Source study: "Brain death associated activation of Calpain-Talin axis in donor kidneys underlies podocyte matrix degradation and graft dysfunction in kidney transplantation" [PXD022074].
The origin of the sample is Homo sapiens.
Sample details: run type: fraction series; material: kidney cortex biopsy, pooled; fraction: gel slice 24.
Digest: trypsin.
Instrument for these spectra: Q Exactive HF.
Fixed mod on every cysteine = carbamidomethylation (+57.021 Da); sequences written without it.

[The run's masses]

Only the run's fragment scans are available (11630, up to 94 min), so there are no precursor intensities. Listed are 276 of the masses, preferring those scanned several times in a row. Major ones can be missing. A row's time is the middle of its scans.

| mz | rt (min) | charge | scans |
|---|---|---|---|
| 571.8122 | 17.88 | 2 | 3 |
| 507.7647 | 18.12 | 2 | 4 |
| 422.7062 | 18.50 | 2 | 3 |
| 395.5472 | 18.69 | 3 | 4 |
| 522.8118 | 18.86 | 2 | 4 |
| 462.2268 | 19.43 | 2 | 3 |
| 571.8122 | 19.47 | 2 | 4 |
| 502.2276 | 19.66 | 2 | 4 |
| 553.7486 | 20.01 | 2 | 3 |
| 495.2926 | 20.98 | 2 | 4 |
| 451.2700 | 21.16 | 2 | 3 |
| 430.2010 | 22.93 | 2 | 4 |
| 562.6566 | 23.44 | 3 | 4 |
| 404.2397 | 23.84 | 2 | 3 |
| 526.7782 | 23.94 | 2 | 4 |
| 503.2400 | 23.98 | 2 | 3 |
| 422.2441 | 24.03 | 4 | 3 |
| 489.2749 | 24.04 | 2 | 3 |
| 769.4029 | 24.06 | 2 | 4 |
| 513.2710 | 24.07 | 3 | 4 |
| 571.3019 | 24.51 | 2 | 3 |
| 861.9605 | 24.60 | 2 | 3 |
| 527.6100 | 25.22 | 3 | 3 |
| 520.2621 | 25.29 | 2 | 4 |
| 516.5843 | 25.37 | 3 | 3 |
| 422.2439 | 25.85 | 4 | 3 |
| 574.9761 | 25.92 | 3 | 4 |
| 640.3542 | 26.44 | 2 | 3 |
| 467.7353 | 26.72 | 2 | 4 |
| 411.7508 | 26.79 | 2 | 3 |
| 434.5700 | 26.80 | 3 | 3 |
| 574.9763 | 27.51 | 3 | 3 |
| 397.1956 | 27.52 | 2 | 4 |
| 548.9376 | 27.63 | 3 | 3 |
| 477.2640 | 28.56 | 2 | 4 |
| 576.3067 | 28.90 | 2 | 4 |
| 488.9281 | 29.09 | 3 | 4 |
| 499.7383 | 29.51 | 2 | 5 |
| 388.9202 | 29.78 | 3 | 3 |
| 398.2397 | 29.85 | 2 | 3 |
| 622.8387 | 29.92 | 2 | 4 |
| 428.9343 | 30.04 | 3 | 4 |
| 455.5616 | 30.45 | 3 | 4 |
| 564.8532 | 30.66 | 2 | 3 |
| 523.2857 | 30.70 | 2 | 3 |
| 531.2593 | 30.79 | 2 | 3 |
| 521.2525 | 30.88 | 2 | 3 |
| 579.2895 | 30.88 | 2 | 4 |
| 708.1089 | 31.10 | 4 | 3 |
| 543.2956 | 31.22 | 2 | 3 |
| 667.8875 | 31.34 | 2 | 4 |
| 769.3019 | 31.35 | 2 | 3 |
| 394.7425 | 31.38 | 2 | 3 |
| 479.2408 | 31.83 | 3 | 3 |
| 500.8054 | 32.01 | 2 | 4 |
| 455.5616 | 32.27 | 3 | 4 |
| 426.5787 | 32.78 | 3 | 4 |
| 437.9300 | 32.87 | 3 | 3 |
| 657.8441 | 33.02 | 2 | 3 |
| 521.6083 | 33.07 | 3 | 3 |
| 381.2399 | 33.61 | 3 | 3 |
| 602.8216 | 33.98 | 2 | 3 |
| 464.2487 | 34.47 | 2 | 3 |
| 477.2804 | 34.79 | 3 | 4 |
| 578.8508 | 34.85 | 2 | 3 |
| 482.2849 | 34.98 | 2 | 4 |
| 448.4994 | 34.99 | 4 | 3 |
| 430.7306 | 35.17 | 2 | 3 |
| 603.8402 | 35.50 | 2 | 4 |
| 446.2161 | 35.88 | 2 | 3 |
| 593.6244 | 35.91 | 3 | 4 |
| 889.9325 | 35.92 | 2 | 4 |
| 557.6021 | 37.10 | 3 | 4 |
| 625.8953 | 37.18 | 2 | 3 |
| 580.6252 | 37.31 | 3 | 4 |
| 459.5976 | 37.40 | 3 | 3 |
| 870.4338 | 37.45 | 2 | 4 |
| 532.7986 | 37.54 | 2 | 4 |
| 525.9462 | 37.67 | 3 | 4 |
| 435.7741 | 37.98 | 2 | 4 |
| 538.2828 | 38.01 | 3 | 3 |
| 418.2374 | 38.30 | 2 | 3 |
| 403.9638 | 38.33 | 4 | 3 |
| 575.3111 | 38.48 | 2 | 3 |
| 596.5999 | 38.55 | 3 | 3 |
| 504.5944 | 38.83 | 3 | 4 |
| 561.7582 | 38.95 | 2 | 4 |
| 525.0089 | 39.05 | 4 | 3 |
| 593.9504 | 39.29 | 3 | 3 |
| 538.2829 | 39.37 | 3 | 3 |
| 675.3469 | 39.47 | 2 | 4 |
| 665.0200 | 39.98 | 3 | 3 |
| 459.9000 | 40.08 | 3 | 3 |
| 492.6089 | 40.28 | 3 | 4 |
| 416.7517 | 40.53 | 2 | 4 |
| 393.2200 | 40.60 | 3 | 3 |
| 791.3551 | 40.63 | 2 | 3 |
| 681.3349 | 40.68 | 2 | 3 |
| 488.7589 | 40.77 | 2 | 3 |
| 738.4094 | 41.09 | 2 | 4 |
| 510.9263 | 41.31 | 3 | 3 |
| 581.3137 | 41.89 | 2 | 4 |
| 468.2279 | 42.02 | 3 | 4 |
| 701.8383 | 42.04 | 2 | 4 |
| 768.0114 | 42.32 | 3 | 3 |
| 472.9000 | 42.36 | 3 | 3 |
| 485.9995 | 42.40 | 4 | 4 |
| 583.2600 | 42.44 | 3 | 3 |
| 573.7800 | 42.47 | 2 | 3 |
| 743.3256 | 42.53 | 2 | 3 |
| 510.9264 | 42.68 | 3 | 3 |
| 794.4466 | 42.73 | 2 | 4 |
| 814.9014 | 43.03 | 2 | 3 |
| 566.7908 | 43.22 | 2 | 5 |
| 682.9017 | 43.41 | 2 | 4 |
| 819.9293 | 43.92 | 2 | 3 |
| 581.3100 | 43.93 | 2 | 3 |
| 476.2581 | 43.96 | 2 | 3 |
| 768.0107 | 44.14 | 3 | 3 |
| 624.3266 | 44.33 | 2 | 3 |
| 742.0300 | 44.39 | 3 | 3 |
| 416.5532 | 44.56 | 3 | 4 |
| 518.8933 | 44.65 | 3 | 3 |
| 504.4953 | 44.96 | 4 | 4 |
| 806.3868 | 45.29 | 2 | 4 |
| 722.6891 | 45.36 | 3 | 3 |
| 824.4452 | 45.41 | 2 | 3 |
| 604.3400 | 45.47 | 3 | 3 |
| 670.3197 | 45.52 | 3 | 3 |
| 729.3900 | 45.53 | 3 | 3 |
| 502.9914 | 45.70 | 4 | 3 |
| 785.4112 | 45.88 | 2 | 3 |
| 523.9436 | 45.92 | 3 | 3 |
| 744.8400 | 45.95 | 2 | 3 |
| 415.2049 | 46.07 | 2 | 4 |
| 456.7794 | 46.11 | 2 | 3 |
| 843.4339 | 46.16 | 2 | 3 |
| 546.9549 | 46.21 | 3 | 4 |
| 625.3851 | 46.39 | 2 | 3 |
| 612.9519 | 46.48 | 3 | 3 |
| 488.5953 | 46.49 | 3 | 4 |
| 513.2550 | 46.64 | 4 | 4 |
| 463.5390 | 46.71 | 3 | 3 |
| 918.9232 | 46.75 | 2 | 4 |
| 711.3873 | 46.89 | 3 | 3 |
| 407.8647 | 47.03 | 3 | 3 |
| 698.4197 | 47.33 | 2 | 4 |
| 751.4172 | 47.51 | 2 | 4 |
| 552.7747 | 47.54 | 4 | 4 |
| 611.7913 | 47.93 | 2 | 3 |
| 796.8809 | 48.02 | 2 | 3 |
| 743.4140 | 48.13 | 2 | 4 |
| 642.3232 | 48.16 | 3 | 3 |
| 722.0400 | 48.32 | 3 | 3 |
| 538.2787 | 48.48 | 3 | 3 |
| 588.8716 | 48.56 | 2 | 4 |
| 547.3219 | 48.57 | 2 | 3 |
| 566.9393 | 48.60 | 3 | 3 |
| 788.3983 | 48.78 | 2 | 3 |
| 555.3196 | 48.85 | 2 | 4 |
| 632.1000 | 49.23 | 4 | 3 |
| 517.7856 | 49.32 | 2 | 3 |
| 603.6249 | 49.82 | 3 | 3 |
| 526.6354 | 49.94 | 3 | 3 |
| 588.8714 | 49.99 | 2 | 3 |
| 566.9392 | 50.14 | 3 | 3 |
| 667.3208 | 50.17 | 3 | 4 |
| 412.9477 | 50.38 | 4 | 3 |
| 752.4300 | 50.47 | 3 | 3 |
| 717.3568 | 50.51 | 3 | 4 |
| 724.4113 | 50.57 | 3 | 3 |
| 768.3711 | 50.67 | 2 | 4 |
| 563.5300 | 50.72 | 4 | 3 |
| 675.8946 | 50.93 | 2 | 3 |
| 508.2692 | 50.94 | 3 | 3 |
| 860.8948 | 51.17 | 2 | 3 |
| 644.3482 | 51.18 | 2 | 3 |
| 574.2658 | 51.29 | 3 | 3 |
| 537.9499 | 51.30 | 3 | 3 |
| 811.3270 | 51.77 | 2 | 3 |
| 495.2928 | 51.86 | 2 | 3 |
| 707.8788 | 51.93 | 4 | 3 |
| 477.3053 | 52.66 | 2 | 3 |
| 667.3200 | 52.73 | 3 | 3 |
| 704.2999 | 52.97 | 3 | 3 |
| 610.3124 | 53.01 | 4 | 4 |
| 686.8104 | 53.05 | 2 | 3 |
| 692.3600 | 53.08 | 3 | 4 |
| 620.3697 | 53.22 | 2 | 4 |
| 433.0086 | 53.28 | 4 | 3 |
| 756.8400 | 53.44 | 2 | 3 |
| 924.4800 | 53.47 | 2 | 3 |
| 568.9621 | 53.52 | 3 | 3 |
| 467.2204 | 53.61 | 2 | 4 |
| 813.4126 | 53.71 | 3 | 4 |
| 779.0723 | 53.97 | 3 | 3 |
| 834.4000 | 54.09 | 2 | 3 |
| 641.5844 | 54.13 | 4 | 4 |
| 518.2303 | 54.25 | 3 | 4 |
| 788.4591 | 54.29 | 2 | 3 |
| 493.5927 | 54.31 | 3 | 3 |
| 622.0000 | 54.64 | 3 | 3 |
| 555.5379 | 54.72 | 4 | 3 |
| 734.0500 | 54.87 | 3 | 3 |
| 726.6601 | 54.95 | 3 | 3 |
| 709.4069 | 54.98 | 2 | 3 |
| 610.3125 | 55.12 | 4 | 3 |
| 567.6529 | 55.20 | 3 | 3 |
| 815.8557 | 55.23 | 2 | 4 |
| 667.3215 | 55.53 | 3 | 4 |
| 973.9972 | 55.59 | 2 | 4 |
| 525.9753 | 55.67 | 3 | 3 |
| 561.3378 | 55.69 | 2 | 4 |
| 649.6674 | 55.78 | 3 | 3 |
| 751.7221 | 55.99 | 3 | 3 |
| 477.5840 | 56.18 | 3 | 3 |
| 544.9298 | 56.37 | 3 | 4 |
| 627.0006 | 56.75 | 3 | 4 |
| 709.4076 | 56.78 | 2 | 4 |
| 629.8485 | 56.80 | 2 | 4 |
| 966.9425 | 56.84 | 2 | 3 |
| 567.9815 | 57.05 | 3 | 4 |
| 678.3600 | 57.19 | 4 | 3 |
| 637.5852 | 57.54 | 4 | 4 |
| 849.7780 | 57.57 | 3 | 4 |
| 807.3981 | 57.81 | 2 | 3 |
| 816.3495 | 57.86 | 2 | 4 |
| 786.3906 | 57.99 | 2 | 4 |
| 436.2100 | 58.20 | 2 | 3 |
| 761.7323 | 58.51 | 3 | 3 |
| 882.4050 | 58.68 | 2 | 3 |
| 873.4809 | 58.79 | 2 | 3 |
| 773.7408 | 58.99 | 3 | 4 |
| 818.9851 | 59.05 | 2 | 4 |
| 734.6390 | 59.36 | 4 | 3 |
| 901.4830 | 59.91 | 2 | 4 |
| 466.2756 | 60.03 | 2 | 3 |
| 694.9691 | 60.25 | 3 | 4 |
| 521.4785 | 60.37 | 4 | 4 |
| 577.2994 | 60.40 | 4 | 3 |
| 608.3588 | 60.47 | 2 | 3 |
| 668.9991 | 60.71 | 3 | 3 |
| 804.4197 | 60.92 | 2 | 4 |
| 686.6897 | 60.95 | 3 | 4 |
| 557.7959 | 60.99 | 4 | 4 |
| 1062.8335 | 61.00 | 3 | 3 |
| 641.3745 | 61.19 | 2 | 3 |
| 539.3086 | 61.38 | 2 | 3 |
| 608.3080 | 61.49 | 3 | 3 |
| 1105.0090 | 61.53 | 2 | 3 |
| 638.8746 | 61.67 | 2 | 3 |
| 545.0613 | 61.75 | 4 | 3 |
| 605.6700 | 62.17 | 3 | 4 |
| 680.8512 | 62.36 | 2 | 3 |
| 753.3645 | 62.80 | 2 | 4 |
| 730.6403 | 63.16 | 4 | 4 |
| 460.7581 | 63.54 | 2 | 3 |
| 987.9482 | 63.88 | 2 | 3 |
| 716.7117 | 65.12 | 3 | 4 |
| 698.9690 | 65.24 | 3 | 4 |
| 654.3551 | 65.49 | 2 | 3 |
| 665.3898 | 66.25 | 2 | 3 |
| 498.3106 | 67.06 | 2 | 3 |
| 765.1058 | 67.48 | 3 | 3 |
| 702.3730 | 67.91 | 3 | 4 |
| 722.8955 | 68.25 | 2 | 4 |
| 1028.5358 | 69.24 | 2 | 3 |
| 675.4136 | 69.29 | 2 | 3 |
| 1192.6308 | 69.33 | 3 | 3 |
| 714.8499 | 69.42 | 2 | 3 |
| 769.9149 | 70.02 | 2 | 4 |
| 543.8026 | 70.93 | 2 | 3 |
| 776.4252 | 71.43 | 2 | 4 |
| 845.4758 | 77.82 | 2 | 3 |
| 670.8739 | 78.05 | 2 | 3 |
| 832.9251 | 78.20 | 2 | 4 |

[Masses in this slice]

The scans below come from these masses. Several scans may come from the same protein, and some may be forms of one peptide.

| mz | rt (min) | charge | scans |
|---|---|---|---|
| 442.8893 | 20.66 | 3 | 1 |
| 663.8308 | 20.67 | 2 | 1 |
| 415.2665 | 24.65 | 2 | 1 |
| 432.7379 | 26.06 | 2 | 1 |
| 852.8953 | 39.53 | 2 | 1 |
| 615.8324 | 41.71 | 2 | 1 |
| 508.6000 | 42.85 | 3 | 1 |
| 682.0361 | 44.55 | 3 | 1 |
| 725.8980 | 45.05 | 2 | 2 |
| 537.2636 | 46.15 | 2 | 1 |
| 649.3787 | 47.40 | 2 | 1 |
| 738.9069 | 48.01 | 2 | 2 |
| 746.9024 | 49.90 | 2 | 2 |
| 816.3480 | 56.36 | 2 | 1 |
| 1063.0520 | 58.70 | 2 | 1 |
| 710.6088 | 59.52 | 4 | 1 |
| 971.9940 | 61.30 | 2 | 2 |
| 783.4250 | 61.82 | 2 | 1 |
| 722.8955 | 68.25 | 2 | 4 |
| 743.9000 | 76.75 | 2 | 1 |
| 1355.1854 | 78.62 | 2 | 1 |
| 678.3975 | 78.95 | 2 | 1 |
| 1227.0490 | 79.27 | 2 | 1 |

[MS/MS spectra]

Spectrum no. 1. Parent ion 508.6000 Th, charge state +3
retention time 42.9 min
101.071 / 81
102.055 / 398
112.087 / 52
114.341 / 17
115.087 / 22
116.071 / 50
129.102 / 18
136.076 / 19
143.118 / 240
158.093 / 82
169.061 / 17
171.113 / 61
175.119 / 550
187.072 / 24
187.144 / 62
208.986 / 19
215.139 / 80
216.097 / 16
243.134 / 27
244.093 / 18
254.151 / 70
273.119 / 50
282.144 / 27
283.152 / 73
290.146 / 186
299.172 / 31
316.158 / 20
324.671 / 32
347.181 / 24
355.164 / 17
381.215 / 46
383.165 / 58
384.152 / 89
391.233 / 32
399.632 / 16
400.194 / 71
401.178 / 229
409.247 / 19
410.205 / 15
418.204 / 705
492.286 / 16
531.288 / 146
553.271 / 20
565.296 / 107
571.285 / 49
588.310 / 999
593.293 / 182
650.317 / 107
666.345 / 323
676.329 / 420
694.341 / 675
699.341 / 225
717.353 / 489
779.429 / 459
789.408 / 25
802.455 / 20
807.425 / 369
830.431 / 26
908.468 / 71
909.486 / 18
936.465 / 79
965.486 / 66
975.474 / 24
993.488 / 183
Peptide: no peptide assigned

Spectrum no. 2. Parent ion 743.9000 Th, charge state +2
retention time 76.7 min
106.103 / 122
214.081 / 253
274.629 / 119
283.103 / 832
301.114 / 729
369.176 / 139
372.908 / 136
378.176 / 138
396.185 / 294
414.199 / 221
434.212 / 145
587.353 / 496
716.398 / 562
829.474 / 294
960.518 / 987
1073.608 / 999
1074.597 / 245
Peptide: [Acetyl]-GNSIIMLEALERV
Match confidence: highly likely, 90%
Competing matches: none
Peak labels: 587.353: y5, 716.398: y6, 829.474: y7, 960.518: y8, 1073.608: y9, 214.081: b2, 301.114: b3, 414.199: b4, 283.103: b3-18, 396.185: b4-18

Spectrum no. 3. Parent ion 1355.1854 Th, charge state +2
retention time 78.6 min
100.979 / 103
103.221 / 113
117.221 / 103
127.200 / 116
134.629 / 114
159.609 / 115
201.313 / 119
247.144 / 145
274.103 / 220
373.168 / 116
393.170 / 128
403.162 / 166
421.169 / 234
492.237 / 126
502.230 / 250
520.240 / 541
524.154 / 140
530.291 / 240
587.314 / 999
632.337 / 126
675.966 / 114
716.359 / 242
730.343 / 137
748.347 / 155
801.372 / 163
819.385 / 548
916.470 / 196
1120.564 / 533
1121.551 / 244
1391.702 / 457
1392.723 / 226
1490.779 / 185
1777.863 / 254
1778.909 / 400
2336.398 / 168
Peptide: SADFVVEAIGTEVGTLGFSIEGPSQAK
Match confidence: almost certain, 99%
Competing matches: none
Peak labels: 530.291: y5, 587.314: y6, 716.359: y7, 916.470: y9, 1120.564: y11, 1391.702: y14, 1490.779: y15, 274.103: b3, 421.169: b4, 520.240: b5, 748.347: b7, 819.385: b8, 403.162: b4-18, 502.230: b5-18, 730.343: b7-18, 801.372: b8-18, 247.144: internal FV

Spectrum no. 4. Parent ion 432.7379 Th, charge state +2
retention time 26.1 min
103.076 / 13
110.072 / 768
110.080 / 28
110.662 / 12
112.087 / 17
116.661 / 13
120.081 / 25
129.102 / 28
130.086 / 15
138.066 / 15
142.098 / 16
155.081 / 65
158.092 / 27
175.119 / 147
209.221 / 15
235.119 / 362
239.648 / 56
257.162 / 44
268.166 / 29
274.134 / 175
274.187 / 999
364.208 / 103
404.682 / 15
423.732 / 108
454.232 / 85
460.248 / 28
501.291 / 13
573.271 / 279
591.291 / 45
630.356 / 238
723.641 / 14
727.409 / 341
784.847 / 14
Peptide: HPGLADVR
Match confidence: almost certain, 99%
Competing matches: none
Peak labels: 175.119: y1, 274.187: y2, 460.248: y4, 630.356: y6, 727.409: y7, 364.208: y7(2+), 235.119: b2, 591.291: b6, 158.092: y1-17, 257.162: y2-17, 573.271: b6-18, 423.732: prec-18(2+), 155.081: internal PG, 268.166: internal PGL, 454.232: internal PGLAD, 110.072: immonium H, 112.087: immonium R-17

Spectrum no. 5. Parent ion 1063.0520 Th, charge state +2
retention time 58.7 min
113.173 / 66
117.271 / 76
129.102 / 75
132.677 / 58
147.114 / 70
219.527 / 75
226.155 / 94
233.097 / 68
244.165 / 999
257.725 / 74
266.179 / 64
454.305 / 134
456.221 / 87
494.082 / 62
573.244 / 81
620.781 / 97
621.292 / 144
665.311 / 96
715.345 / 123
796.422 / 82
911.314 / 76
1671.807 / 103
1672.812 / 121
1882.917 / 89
Peptide: [Delta:H(2)C(2)]-RGTDECAIESIAVAATPIPK
Match confidence: less likely, 35%
Competing matches: none
Peak labels: 147.114: y1, 244.165: y2, 454.305: y4, 456.221: b4, 573.244: b10(2+), 665.311: b12(2+), 1671.807: b16, 129.102: y1-18, 226.155: y2-18, 620.781: b11-18(2+), 1672.812: b16+i

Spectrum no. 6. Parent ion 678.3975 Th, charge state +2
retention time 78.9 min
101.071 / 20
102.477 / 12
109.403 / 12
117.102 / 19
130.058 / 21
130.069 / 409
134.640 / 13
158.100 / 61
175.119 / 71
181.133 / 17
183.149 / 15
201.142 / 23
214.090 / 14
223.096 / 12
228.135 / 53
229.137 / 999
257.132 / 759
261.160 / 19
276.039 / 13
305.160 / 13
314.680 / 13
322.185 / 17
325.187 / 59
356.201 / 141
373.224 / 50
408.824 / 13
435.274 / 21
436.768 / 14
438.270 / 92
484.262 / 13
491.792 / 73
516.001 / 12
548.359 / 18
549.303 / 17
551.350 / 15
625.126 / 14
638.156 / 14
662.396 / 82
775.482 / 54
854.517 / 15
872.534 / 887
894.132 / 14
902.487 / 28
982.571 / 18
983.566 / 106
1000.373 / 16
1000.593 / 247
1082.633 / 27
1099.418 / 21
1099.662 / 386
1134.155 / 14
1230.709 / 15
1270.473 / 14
Peptide: [Delta:H(2)C(2)]-VMVQPINLIFR
Match confidence: more likely than not, 80%
Competing matches: none
Peak labels: 175.119: y1, 322.185: y2, 435.274: y3, 548.359: y4, 662.396: y5, 775.482: y6, 872.534: y7, 436.768: y7(2+), 1000.593: y8, 1099.662: y9, 1230.709: y10, 257.132: b2, 356.201: b3, 484.262: b4, 305.160: y2-17, 983.566: y8-17, 1082.633: y9-17, 229.137: a2, 228.135: internal VQ, 261.160: internal IF, 325.187: internal VQP, 438.270: internal VQPI, 101.071: immonium Q

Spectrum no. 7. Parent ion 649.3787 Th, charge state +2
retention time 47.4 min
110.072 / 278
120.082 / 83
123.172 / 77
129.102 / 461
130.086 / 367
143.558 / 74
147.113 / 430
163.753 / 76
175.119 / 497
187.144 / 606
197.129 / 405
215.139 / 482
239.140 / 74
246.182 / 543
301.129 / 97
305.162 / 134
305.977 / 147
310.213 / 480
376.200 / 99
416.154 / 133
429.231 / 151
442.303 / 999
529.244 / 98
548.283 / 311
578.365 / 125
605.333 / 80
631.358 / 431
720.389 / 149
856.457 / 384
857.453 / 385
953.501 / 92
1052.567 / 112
Peptide: LTLLHYDPVVK
Match confidence: almost certain, 99%
Competing matches: none
Peak labels: 147.113: y1, 246.182: y2, 442.303: y4, 720.389: y6, 857.453: y7, 429.231: y7(2+), 215.139: b2, 578.365: b5, 856.457: b7, 953.501: b8, 1052.567: b9, 129.102: y1-18, 130.086: y1-17, 197.129: b2-18, 310.213: b3-18, 187.144: a2, 301.129: internal HY, 416.154: internal HYD, 529.244: internal LHYD, 110.072: immonium H

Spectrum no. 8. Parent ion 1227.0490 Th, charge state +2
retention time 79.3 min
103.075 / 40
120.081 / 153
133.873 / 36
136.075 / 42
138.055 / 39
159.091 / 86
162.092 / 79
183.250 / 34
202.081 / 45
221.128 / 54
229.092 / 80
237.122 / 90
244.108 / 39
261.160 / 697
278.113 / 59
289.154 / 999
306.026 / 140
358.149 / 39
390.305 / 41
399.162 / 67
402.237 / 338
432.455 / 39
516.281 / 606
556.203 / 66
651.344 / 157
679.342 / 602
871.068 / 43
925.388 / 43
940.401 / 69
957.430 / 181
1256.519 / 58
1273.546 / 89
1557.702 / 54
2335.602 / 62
Peptide: [Delta:H(2)C(2)]-VYINYYDMNAANVGWNNSTFA
Match confidence: about even, 40%
Competing matches: none
Peak labels: 237.122: y2, 289.154: b2, 402.237: b3, 516.281: b4, 679.342: b5, 957.430: b7, 1273.546: b10, 1557.702: b13, 940.401: b7-17, 1256.519: b10-17, 261.160: a2, 651.344: a5, 202.081: internal NS, 229.092: internal NN, 244.108: internal GW, 278.113: internal NY, 358.149: internal GWN, 556.203: internal NYYD, 120.081: immonium F, 136.075: immonium Y, 159.091: immonium W

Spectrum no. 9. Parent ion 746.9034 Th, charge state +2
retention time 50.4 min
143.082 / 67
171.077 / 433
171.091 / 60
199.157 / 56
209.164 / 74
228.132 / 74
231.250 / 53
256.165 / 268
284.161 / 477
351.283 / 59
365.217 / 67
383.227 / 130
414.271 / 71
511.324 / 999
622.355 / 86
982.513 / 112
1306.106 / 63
Peptide: [Acetyl]-AGIVQEDVQPPGLK
Match confidence: about even, 40%
Competing matches: none
Peak labels: 414.271: y4, 511.324: y5, 982.513: y9, 171.077: b2, 284.161: b3, 383.227: b4, 622.355: y6-17, 365.217: b4-18, 143.082: a2, 256.165: a3, 228.132: internal VQ

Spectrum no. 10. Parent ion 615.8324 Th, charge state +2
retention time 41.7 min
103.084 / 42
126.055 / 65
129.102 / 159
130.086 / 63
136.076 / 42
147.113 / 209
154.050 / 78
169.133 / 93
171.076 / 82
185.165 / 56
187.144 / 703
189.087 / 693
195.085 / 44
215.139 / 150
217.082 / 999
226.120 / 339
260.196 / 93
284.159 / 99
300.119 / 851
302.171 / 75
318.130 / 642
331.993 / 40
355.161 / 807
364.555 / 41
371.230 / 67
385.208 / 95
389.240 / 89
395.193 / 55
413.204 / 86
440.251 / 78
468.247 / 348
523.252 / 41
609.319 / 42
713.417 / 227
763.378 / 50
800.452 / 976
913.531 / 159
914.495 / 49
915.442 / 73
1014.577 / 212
Peptide: SETISVPQEIK
Match confidence: almost certain, 99%
Competing matches: none
Peak labels: 147.113: y1, 260.196: y2, 389.240: y3, 713.417: y6, 800.452: y7, 913.531: y8, 1014.577: y9, 217.082: b2, 318.130: b3, 129.102: y1-18, 130.086: y1-17, 371.230: y3-18, 300.119: b3-18, 413.204: b4-18, 189.087: a2, 187.144: internal TI-28, 215.139: internal TI, 226.120: internal PQ, 284.159: internal SVP, 302.171: internal TIS, 355.161: internal PQE, 468.247: internal PQEI

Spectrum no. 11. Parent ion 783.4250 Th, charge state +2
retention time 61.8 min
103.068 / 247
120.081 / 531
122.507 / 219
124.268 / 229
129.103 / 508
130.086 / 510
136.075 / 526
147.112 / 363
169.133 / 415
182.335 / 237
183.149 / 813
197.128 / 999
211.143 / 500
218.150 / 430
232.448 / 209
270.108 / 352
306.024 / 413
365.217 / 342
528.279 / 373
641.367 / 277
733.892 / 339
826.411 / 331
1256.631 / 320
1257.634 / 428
Peptide: VPLCQVEVLYFAK
Match confidence: almost certain, 99%
Competing matches: none
Peak labels: 147.112: y1, 218.150: y2, 365.217: y3, 528.279: y4, 641.367: y5, 1256.631: y10, 733.892: y12(2+), 197.128: b2, 826.411: b7, 129.103: y1-18, 130.086: y1-17, 169.133: a2, 183.149: internal PL-28, 211.143: internal PL, 120.081: immonium F, 136.075: immonium Y, 1257.634: y10+i

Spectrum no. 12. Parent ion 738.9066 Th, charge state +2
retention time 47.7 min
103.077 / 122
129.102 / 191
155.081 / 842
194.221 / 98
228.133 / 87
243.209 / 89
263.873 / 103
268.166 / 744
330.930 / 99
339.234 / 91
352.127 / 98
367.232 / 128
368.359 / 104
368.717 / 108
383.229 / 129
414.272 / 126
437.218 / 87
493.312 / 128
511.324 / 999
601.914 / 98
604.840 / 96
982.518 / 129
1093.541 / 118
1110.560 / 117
Peptide: [Delta:H(2)C(2)]-AGIVQEDVQPPGLK
Match confidence: about even, 40%
Competing matches: none
Peak labels: 414.272: y4, 511.324: y5, 982.518: y9, 155.081: b2, 268.166: b3, 367.232: b4, 129.102: y1-18, 228.133: internal VQ

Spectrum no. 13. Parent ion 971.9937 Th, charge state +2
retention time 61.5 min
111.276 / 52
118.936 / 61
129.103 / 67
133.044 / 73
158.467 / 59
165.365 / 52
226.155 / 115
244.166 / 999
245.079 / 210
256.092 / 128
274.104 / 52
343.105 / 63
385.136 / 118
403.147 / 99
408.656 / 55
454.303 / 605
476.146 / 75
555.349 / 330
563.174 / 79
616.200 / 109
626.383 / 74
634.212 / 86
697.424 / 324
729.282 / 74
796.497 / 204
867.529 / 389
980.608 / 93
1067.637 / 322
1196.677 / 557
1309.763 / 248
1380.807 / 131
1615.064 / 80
Peptide: GTDECAIESIAVAATPIPK
Match confidence: almost certain, 99%
Competing matches: none
Peak labels: 244.166: y2, 454.303: y4, 555.349: y5, 626.383: y6, 697.424: y7, 796.497: y8, 867.529: y9, 980.608: y10, 1067.637: y11, 1196.677: y12, 1309.763: y13, 1380.807: y14, 274.104: b3, 403.147: b4, 563.174: b5, 634.212: b6, 129.103: y1-18, 226.155: y2-18, 256.092: b3-18, 385.136: b4-18, 616.200: b6-18, 729.282: b7-18, 245.079: internal DE, 476.146: internal DECA, 133.044: immonium C(cam)

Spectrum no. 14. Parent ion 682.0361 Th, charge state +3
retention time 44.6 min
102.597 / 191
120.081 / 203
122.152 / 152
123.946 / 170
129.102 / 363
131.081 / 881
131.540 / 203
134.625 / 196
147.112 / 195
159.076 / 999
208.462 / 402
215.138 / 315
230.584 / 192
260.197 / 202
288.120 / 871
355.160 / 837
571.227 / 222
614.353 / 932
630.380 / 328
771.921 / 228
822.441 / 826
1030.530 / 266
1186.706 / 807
Relative to scan 10, this peptide measures about 813.44 Da heavier. The peaks in common include that scan's y1 and y2. Moved by the same mass: scan 10's b2 to 1030.530 (b10 here).
Peptide: SAEITGVRSETISVPQEIK
Match confidence: highly likely, 90%
Competing matches: none
Peak labels: 147.112: y1, 260.197: y2, 614.353: y5, 771.921: y14(2+), 822.441: y15(2+), 159.076: b2, 288.120: b3, 1030.530: b10, 129.102: y1-18, 131.081: a2, 215.138: internal IT, 355.160: internal PQE

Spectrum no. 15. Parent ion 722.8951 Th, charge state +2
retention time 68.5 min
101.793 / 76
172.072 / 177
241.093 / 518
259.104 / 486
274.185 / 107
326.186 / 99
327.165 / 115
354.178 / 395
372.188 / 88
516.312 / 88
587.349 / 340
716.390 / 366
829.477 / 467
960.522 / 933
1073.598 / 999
Relative to scan 2, the neutral mass is about 42.01 Da lighter. Recurring here: scan 2's y5, y6, y7, y8 and y9. Shifted by that mass: scan 2's b2 to 172.072, b3 to 259.104, b4 to 372.188.
Peptide: GNSIIMLEALERV
Match confidence: almost certain, 99%
Competing matches: none
Peak labels: 274.185: y2, 516.312: y4, 587.349: y5, 716.390: y6, 829.477: y7, 960.522: y8, 1073.598: y9, 172.072: b2, 259.104: b3, 372.188: b4, 241.093: b3-18, 354.178: b4-18

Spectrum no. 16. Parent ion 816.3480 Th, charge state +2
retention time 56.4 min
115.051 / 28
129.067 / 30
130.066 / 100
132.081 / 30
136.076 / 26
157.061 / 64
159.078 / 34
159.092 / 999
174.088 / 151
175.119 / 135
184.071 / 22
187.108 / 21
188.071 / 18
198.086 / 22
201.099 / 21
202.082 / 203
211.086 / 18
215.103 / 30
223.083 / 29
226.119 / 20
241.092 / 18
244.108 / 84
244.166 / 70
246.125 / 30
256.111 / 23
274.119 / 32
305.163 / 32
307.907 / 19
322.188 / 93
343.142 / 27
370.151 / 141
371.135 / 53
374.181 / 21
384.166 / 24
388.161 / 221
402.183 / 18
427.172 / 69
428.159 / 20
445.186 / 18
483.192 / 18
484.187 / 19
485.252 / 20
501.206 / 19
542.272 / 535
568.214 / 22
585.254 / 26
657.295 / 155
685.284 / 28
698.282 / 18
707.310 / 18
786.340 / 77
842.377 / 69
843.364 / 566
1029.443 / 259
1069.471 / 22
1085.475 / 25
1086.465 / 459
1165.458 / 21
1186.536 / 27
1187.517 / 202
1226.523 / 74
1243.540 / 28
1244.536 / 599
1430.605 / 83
Peptide: NSWGTGWGEN[Deamidated]GYFR
Match confidence: almost certain, 99%
Competing matches: none
Peak labels: 175.119: y1, 322.188: y2, 485.252: y3, 542.272: y4, 657.295: y5, 786.340: y6, 843.364: y7, 1029.443: y8, 1086.465: y9, 1187.517: y10, 1244.536: y11, 1430.605: y12, 202.082: b2, 388.161: b3, 445.186: b4, 305.163: y2-17, 585.254: y10-18(2+), 1226.523: y11-18, 184.071: b2-18, 370.151: b3-18, 371.135: b3-17, 427.172: b4-18, 428.159: b4-17, 174.088: a2, 159.078: internal GT, 244.108: internal WG, 246.125: internal SW-28, 256.111: internal SW-18, 274.119: internal SW, 136.076: immonium Y, 159.092: immonium W

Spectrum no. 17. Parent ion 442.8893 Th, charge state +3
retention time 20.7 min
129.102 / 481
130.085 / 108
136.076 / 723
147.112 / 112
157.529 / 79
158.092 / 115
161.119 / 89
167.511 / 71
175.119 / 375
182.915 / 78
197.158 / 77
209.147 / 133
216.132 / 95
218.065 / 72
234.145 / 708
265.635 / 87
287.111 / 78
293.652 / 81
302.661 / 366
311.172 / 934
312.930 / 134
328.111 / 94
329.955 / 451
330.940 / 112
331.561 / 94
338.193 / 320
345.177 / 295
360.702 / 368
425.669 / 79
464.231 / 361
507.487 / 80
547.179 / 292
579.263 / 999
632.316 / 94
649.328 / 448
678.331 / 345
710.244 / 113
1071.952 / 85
Peptide: KKGDGYVDTESK
Match confidence: almost certain, 99%
Competing matches: none
Peak labels: 147.112: y1, 234.145: y2, 464.231: y4, 579.263: y5, 678.331: y6, 129.102: b2(2+), 649.328: b6, 130.085: y1-17, 216.132: y2-18, 345.177: y3-18, 632.316: b6-17, 136.076: immonium Y

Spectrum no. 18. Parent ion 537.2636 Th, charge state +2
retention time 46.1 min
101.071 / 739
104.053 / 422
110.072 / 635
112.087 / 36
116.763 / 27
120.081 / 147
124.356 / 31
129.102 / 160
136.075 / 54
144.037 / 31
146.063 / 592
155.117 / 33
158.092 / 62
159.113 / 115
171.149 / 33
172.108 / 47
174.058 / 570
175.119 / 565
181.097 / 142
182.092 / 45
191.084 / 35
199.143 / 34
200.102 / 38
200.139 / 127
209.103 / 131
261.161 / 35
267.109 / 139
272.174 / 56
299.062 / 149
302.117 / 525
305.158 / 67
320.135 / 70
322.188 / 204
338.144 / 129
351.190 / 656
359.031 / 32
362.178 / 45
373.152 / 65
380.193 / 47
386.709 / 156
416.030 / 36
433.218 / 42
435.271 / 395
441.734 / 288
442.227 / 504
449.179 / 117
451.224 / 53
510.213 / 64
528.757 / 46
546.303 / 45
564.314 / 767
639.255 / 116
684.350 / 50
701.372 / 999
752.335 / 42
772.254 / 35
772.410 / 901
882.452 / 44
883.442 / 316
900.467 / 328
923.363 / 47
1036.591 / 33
Peptide: [Acetyl]-MQAHELFR
Match confidence: almost certain, 99%
Competing matches: none
Peak labels: 175.119: y1, 322.188: y2, 435.271: y3, 564.314: y4, 701.372: y5, 351.190: y5(2+), 772.410: y6, 386.709: y6(2+), 900.467: y7, 174.058: b1, 302.117: b2, 373.152: b3, 510.213: b4, 639.255: b5, 320.135: b5(2+), 752.335: b6, 158.092: y1-17, 305.158: y2-17, 546.303: y4-18, 684.350: y5-17, 882.452: y7-18, 883.442: y7-17, 441.734: y7-18(2+), 442.227: y7-17(2+), 146.063: a1, 172.108: internal QA-28, 200.102: internal QA, 209.103: internal AH, 261.161: internal LF, 267.109: internal HE, 338.144: internal AHE, 380.193: internal HEL, 101.071: immonium Q, 104.053: immonium M, 110.072: immonium H, 112.087: immonium R-17, 120.081: immonium F

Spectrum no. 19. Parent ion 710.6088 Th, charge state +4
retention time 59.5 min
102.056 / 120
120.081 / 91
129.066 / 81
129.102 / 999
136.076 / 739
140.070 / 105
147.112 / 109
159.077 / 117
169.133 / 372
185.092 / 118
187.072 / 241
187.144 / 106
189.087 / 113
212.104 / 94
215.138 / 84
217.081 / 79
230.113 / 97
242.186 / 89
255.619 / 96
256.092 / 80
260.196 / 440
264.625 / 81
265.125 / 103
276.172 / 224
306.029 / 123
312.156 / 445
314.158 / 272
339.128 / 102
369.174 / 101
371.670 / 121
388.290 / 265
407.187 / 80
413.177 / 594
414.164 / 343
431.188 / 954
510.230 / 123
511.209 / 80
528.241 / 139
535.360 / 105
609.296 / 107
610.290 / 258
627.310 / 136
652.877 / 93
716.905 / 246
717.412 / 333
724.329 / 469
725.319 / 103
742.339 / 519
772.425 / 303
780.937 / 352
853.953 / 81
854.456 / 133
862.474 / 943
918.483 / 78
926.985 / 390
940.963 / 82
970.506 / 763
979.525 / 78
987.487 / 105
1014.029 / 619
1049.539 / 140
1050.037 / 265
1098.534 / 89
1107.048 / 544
Peptide: QTSGGPVDASSEYQQELERELFKLK
Match confidence: almost certain, 99%
Competing matches: none
Peak labels: 147.112: y1, 260.196: y2, 388.290: y3, 535.360: y4, 652.877: y10(2+), 716.905: y11(2+), 780.937: y12(2+), 862.474: y13(2+), 926.985: y14(2+), 970.506: y15(2+), 1014.029: y16(2+), 1049.539: y17(2+), 1107.048: y18(2+), 230.113: b2, 431.188: b5, 528.241: b6, 627.310: b7, 742.339: b8, 129.102: y1-18, 242.186: y2-18, 772.425: y12-17(2+), 853.953: y13-17(2+), 918.483: y14-17(2+), 1098.534: y18-17(2+), 212.104: b2-18, 413.177: b5-18, 414.164: b5-17, 510.230: b6-18, 511.209: b6-17, 609.296: b7-18, 610.290: b7-17, 724.329: b8-18, 725.319: b8-17, 159.077: internal AS, 187.072: internal DA, 189.087: internal TS, 217.081: internal SE, 276.172: internal FK, 312.156: internal PVD, 369.174: internal GPVD, 102.056: immonium E, 120.081: immonium F, 136.076: immonium Y, 717.412: y11(2+)+i, 854.456: y13-17(2+)+i, 1050.037: y17(2+)+i

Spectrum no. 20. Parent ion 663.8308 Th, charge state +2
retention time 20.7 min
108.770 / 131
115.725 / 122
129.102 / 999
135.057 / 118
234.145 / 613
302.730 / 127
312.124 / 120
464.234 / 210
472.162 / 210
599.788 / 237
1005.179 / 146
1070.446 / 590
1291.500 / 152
Peptide: KKGDGYVDTESK
Match confidence: highly likely, 90%
Competing matches: none
Peak labels: 234.145: y2, 464.234: y4, 1070.446: y10, 599.788: y11(2+), 129.102: y1-18

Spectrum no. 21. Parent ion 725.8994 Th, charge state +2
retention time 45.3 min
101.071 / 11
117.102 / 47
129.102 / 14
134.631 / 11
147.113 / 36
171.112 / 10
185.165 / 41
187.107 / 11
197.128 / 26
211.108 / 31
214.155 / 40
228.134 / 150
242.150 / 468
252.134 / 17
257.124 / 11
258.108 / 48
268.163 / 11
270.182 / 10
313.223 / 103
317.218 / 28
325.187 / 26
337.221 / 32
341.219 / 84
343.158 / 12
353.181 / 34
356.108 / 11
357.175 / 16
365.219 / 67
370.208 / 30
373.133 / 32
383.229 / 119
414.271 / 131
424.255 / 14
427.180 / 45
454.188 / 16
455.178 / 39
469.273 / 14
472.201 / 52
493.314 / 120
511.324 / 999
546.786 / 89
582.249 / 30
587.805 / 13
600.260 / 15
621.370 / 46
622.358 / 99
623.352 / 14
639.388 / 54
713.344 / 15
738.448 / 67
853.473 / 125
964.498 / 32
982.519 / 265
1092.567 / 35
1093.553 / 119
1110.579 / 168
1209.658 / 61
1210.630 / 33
Peptide: AGIVQEDVQPPGLK
Match confidence: almost certain, 99%
Competing matches: none
Peak labels: 147.113: y1, 317.218: y3, 414.271: y4, 511.324: y5, 639.388: y6, 738.448: y7, 853.473: y8, 982.519: y9, 1110.579: y10, 1209.658: y11, 242.150: b3, 341.219: b4, 469.273: b5, 713.344: b7, 129.102: y1-18, 622.358: y6-17, 1092.567: y10-18, 1093.553: y10-17, 546.786: y10-18(2+), 101.071: a2, 214.155: a3, 313.223: a4, 171.112: internal GI, 228.134: internal VQ, 252.134: internal PPG, 258.108: internal QE, 268.163: internal PGL, 270.182: internal GIV, 325.187: internal VQP, 357.175: internal VQE, 365.219: internal PPGL, 373.133: internal QED, 472.201: internal VQED

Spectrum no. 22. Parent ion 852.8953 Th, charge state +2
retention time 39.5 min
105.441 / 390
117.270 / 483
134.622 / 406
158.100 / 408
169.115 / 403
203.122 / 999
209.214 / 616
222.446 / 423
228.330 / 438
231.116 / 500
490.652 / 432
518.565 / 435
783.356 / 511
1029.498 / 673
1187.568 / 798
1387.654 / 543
Peptide: MVSEAGTGFCFNTKR
Match confidence: highly likely, 90%
Competing matches: none
Peak labels: 1029.498: y8, 1187.568: y10, 1387.654: y12, 231.116: b2, 203.122: a2

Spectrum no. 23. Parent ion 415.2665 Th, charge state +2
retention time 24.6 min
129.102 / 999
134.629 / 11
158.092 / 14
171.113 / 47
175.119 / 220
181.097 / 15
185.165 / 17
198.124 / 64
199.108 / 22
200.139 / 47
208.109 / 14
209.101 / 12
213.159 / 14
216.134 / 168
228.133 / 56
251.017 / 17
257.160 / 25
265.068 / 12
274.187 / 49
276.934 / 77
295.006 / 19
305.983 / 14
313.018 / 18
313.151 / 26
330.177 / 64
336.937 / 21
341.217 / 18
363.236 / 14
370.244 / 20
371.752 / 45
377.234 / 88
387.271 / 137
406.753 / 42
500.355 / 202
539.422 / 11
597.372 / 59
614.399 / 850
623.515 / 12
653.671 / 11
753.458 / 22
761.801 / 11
Peptide: SKNILVR
Match confidence: almost certain, 99%
Competing matches: none
Peak labels: 175.119: y1, 274.187: y2, 387.271: y3, 500.355: y4, 614.399: y5, 371.752: y6(2+), 216.134: b2, 330.177: b3, 158.092: y1-17, 257.160: y2-17, 370.244: y3-17, 597.372: y5-17, 363.236: y6-17(2+), 198.124: b2-18, 199.108: b2-17, 313.151: b3-17, 406.753: prec-17(2+), 185.165: internal LV-28, 200.139: internal NI-28, 213.159: internal LV, 228.133: internal NI, 341.217: internal NIL

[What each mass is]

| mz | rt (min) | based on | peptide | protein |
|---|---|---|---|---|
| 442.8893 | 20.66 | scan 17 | KKGDGYVDTESK | SELENOW |
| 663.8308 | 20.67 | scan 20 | KKGDGYVDTESK | SELENOW |
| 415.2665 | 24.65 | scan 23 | SKNILVR | MRPL33 |
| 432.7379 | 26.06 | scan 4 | HPGLADVR | MOCS2 |
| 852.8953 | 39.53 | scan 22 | MVSEAGTGFCFNTKR | MRPL33 |
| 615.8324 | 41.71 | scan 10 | SETISVPQEIK | MOCS2 |
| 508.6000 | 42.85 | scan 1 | not assigned | - |
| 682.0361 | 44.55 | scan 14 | SAEITGVRSETISVPQEIK | MOCS2 |
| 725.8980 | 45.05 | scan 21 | AGIVQEDVQPPGLK | SMIM20 |
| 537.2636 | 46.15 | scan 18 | [Acetyl]-MQAHELFR | ACSL1 |
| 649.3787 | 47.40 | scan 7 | LTLLHYDPVVK | MRPL33 |
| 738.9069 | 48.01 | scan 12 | [Delta:H(2)C(2)]-AGIVQEDVQPPGLK (only a guess) | SMIM20, if the peptide is right |
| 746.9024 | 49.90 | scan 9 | [Acetyl]-AGIVQEDVQPPGLK (only a guess) | SMIM20, if the peptide is right |
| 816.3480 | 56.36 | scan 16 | NSWGTGWGEN[Deamidated]GYFR | CTSC |
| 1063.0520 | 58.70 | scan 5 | [Delta:H(2)C(2)]-RGTDECAIESIAVAATPIPK (only a guess) | CTSC, if the peptide is right |
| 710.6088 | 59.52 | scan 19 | QTSGGPVDASSEYQQELERELFKLK | ATP5PF |
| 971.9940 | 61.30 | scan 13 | GTDECAIESIAVAATPIPK | CTSC |
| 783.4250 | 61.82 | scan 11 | VPLCQVEVLYFAK | MOCS2 |
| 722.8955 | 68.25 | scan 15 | GNSIIMLEALERV | SNRPGP15 (or a close relative) |
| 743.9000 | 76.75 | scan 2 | [Acetyl]-GNSIIMLEALERV | SNRPGP15 (or a close relative) |
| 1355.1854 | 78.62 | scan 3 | SADFVVEAIGTEVGTLGFSIEGPSQAK | FLNC |
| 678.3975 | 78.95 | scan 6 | [Delta:H(2)C(2)]-VMVQPINLIFR (uncertain) | SNRPE, if the peptide is right |
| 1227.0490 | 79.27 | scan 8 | [Delta:H(2)C(2)]-VYINYYDMNAANVGWNNSTFA (only a guess) | MIF, if the peptide is right |

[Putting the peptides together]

- Scans 4, 10, 11 and 14: 4 peptides of Molybdopterin synthase sulfur carrier subunit (MOCS2, O96033). These scans cover residues 2-33 and 45-52 of its 88 residues.
- Scans 7, 22 and 23: 3 peptides of Large ribosomal subunit protein bL33m (MRPL33, O75394). These scans cover residues 13-34 and 41-51 of its 65 residues.
- Scans 13 and 16: 2 peptides of Dipeptidyl peptidase 1 (CTSC, P53634). These scans cover residues 427-440 and 444-462 of its 463 residues. Scan 5 may belong here too.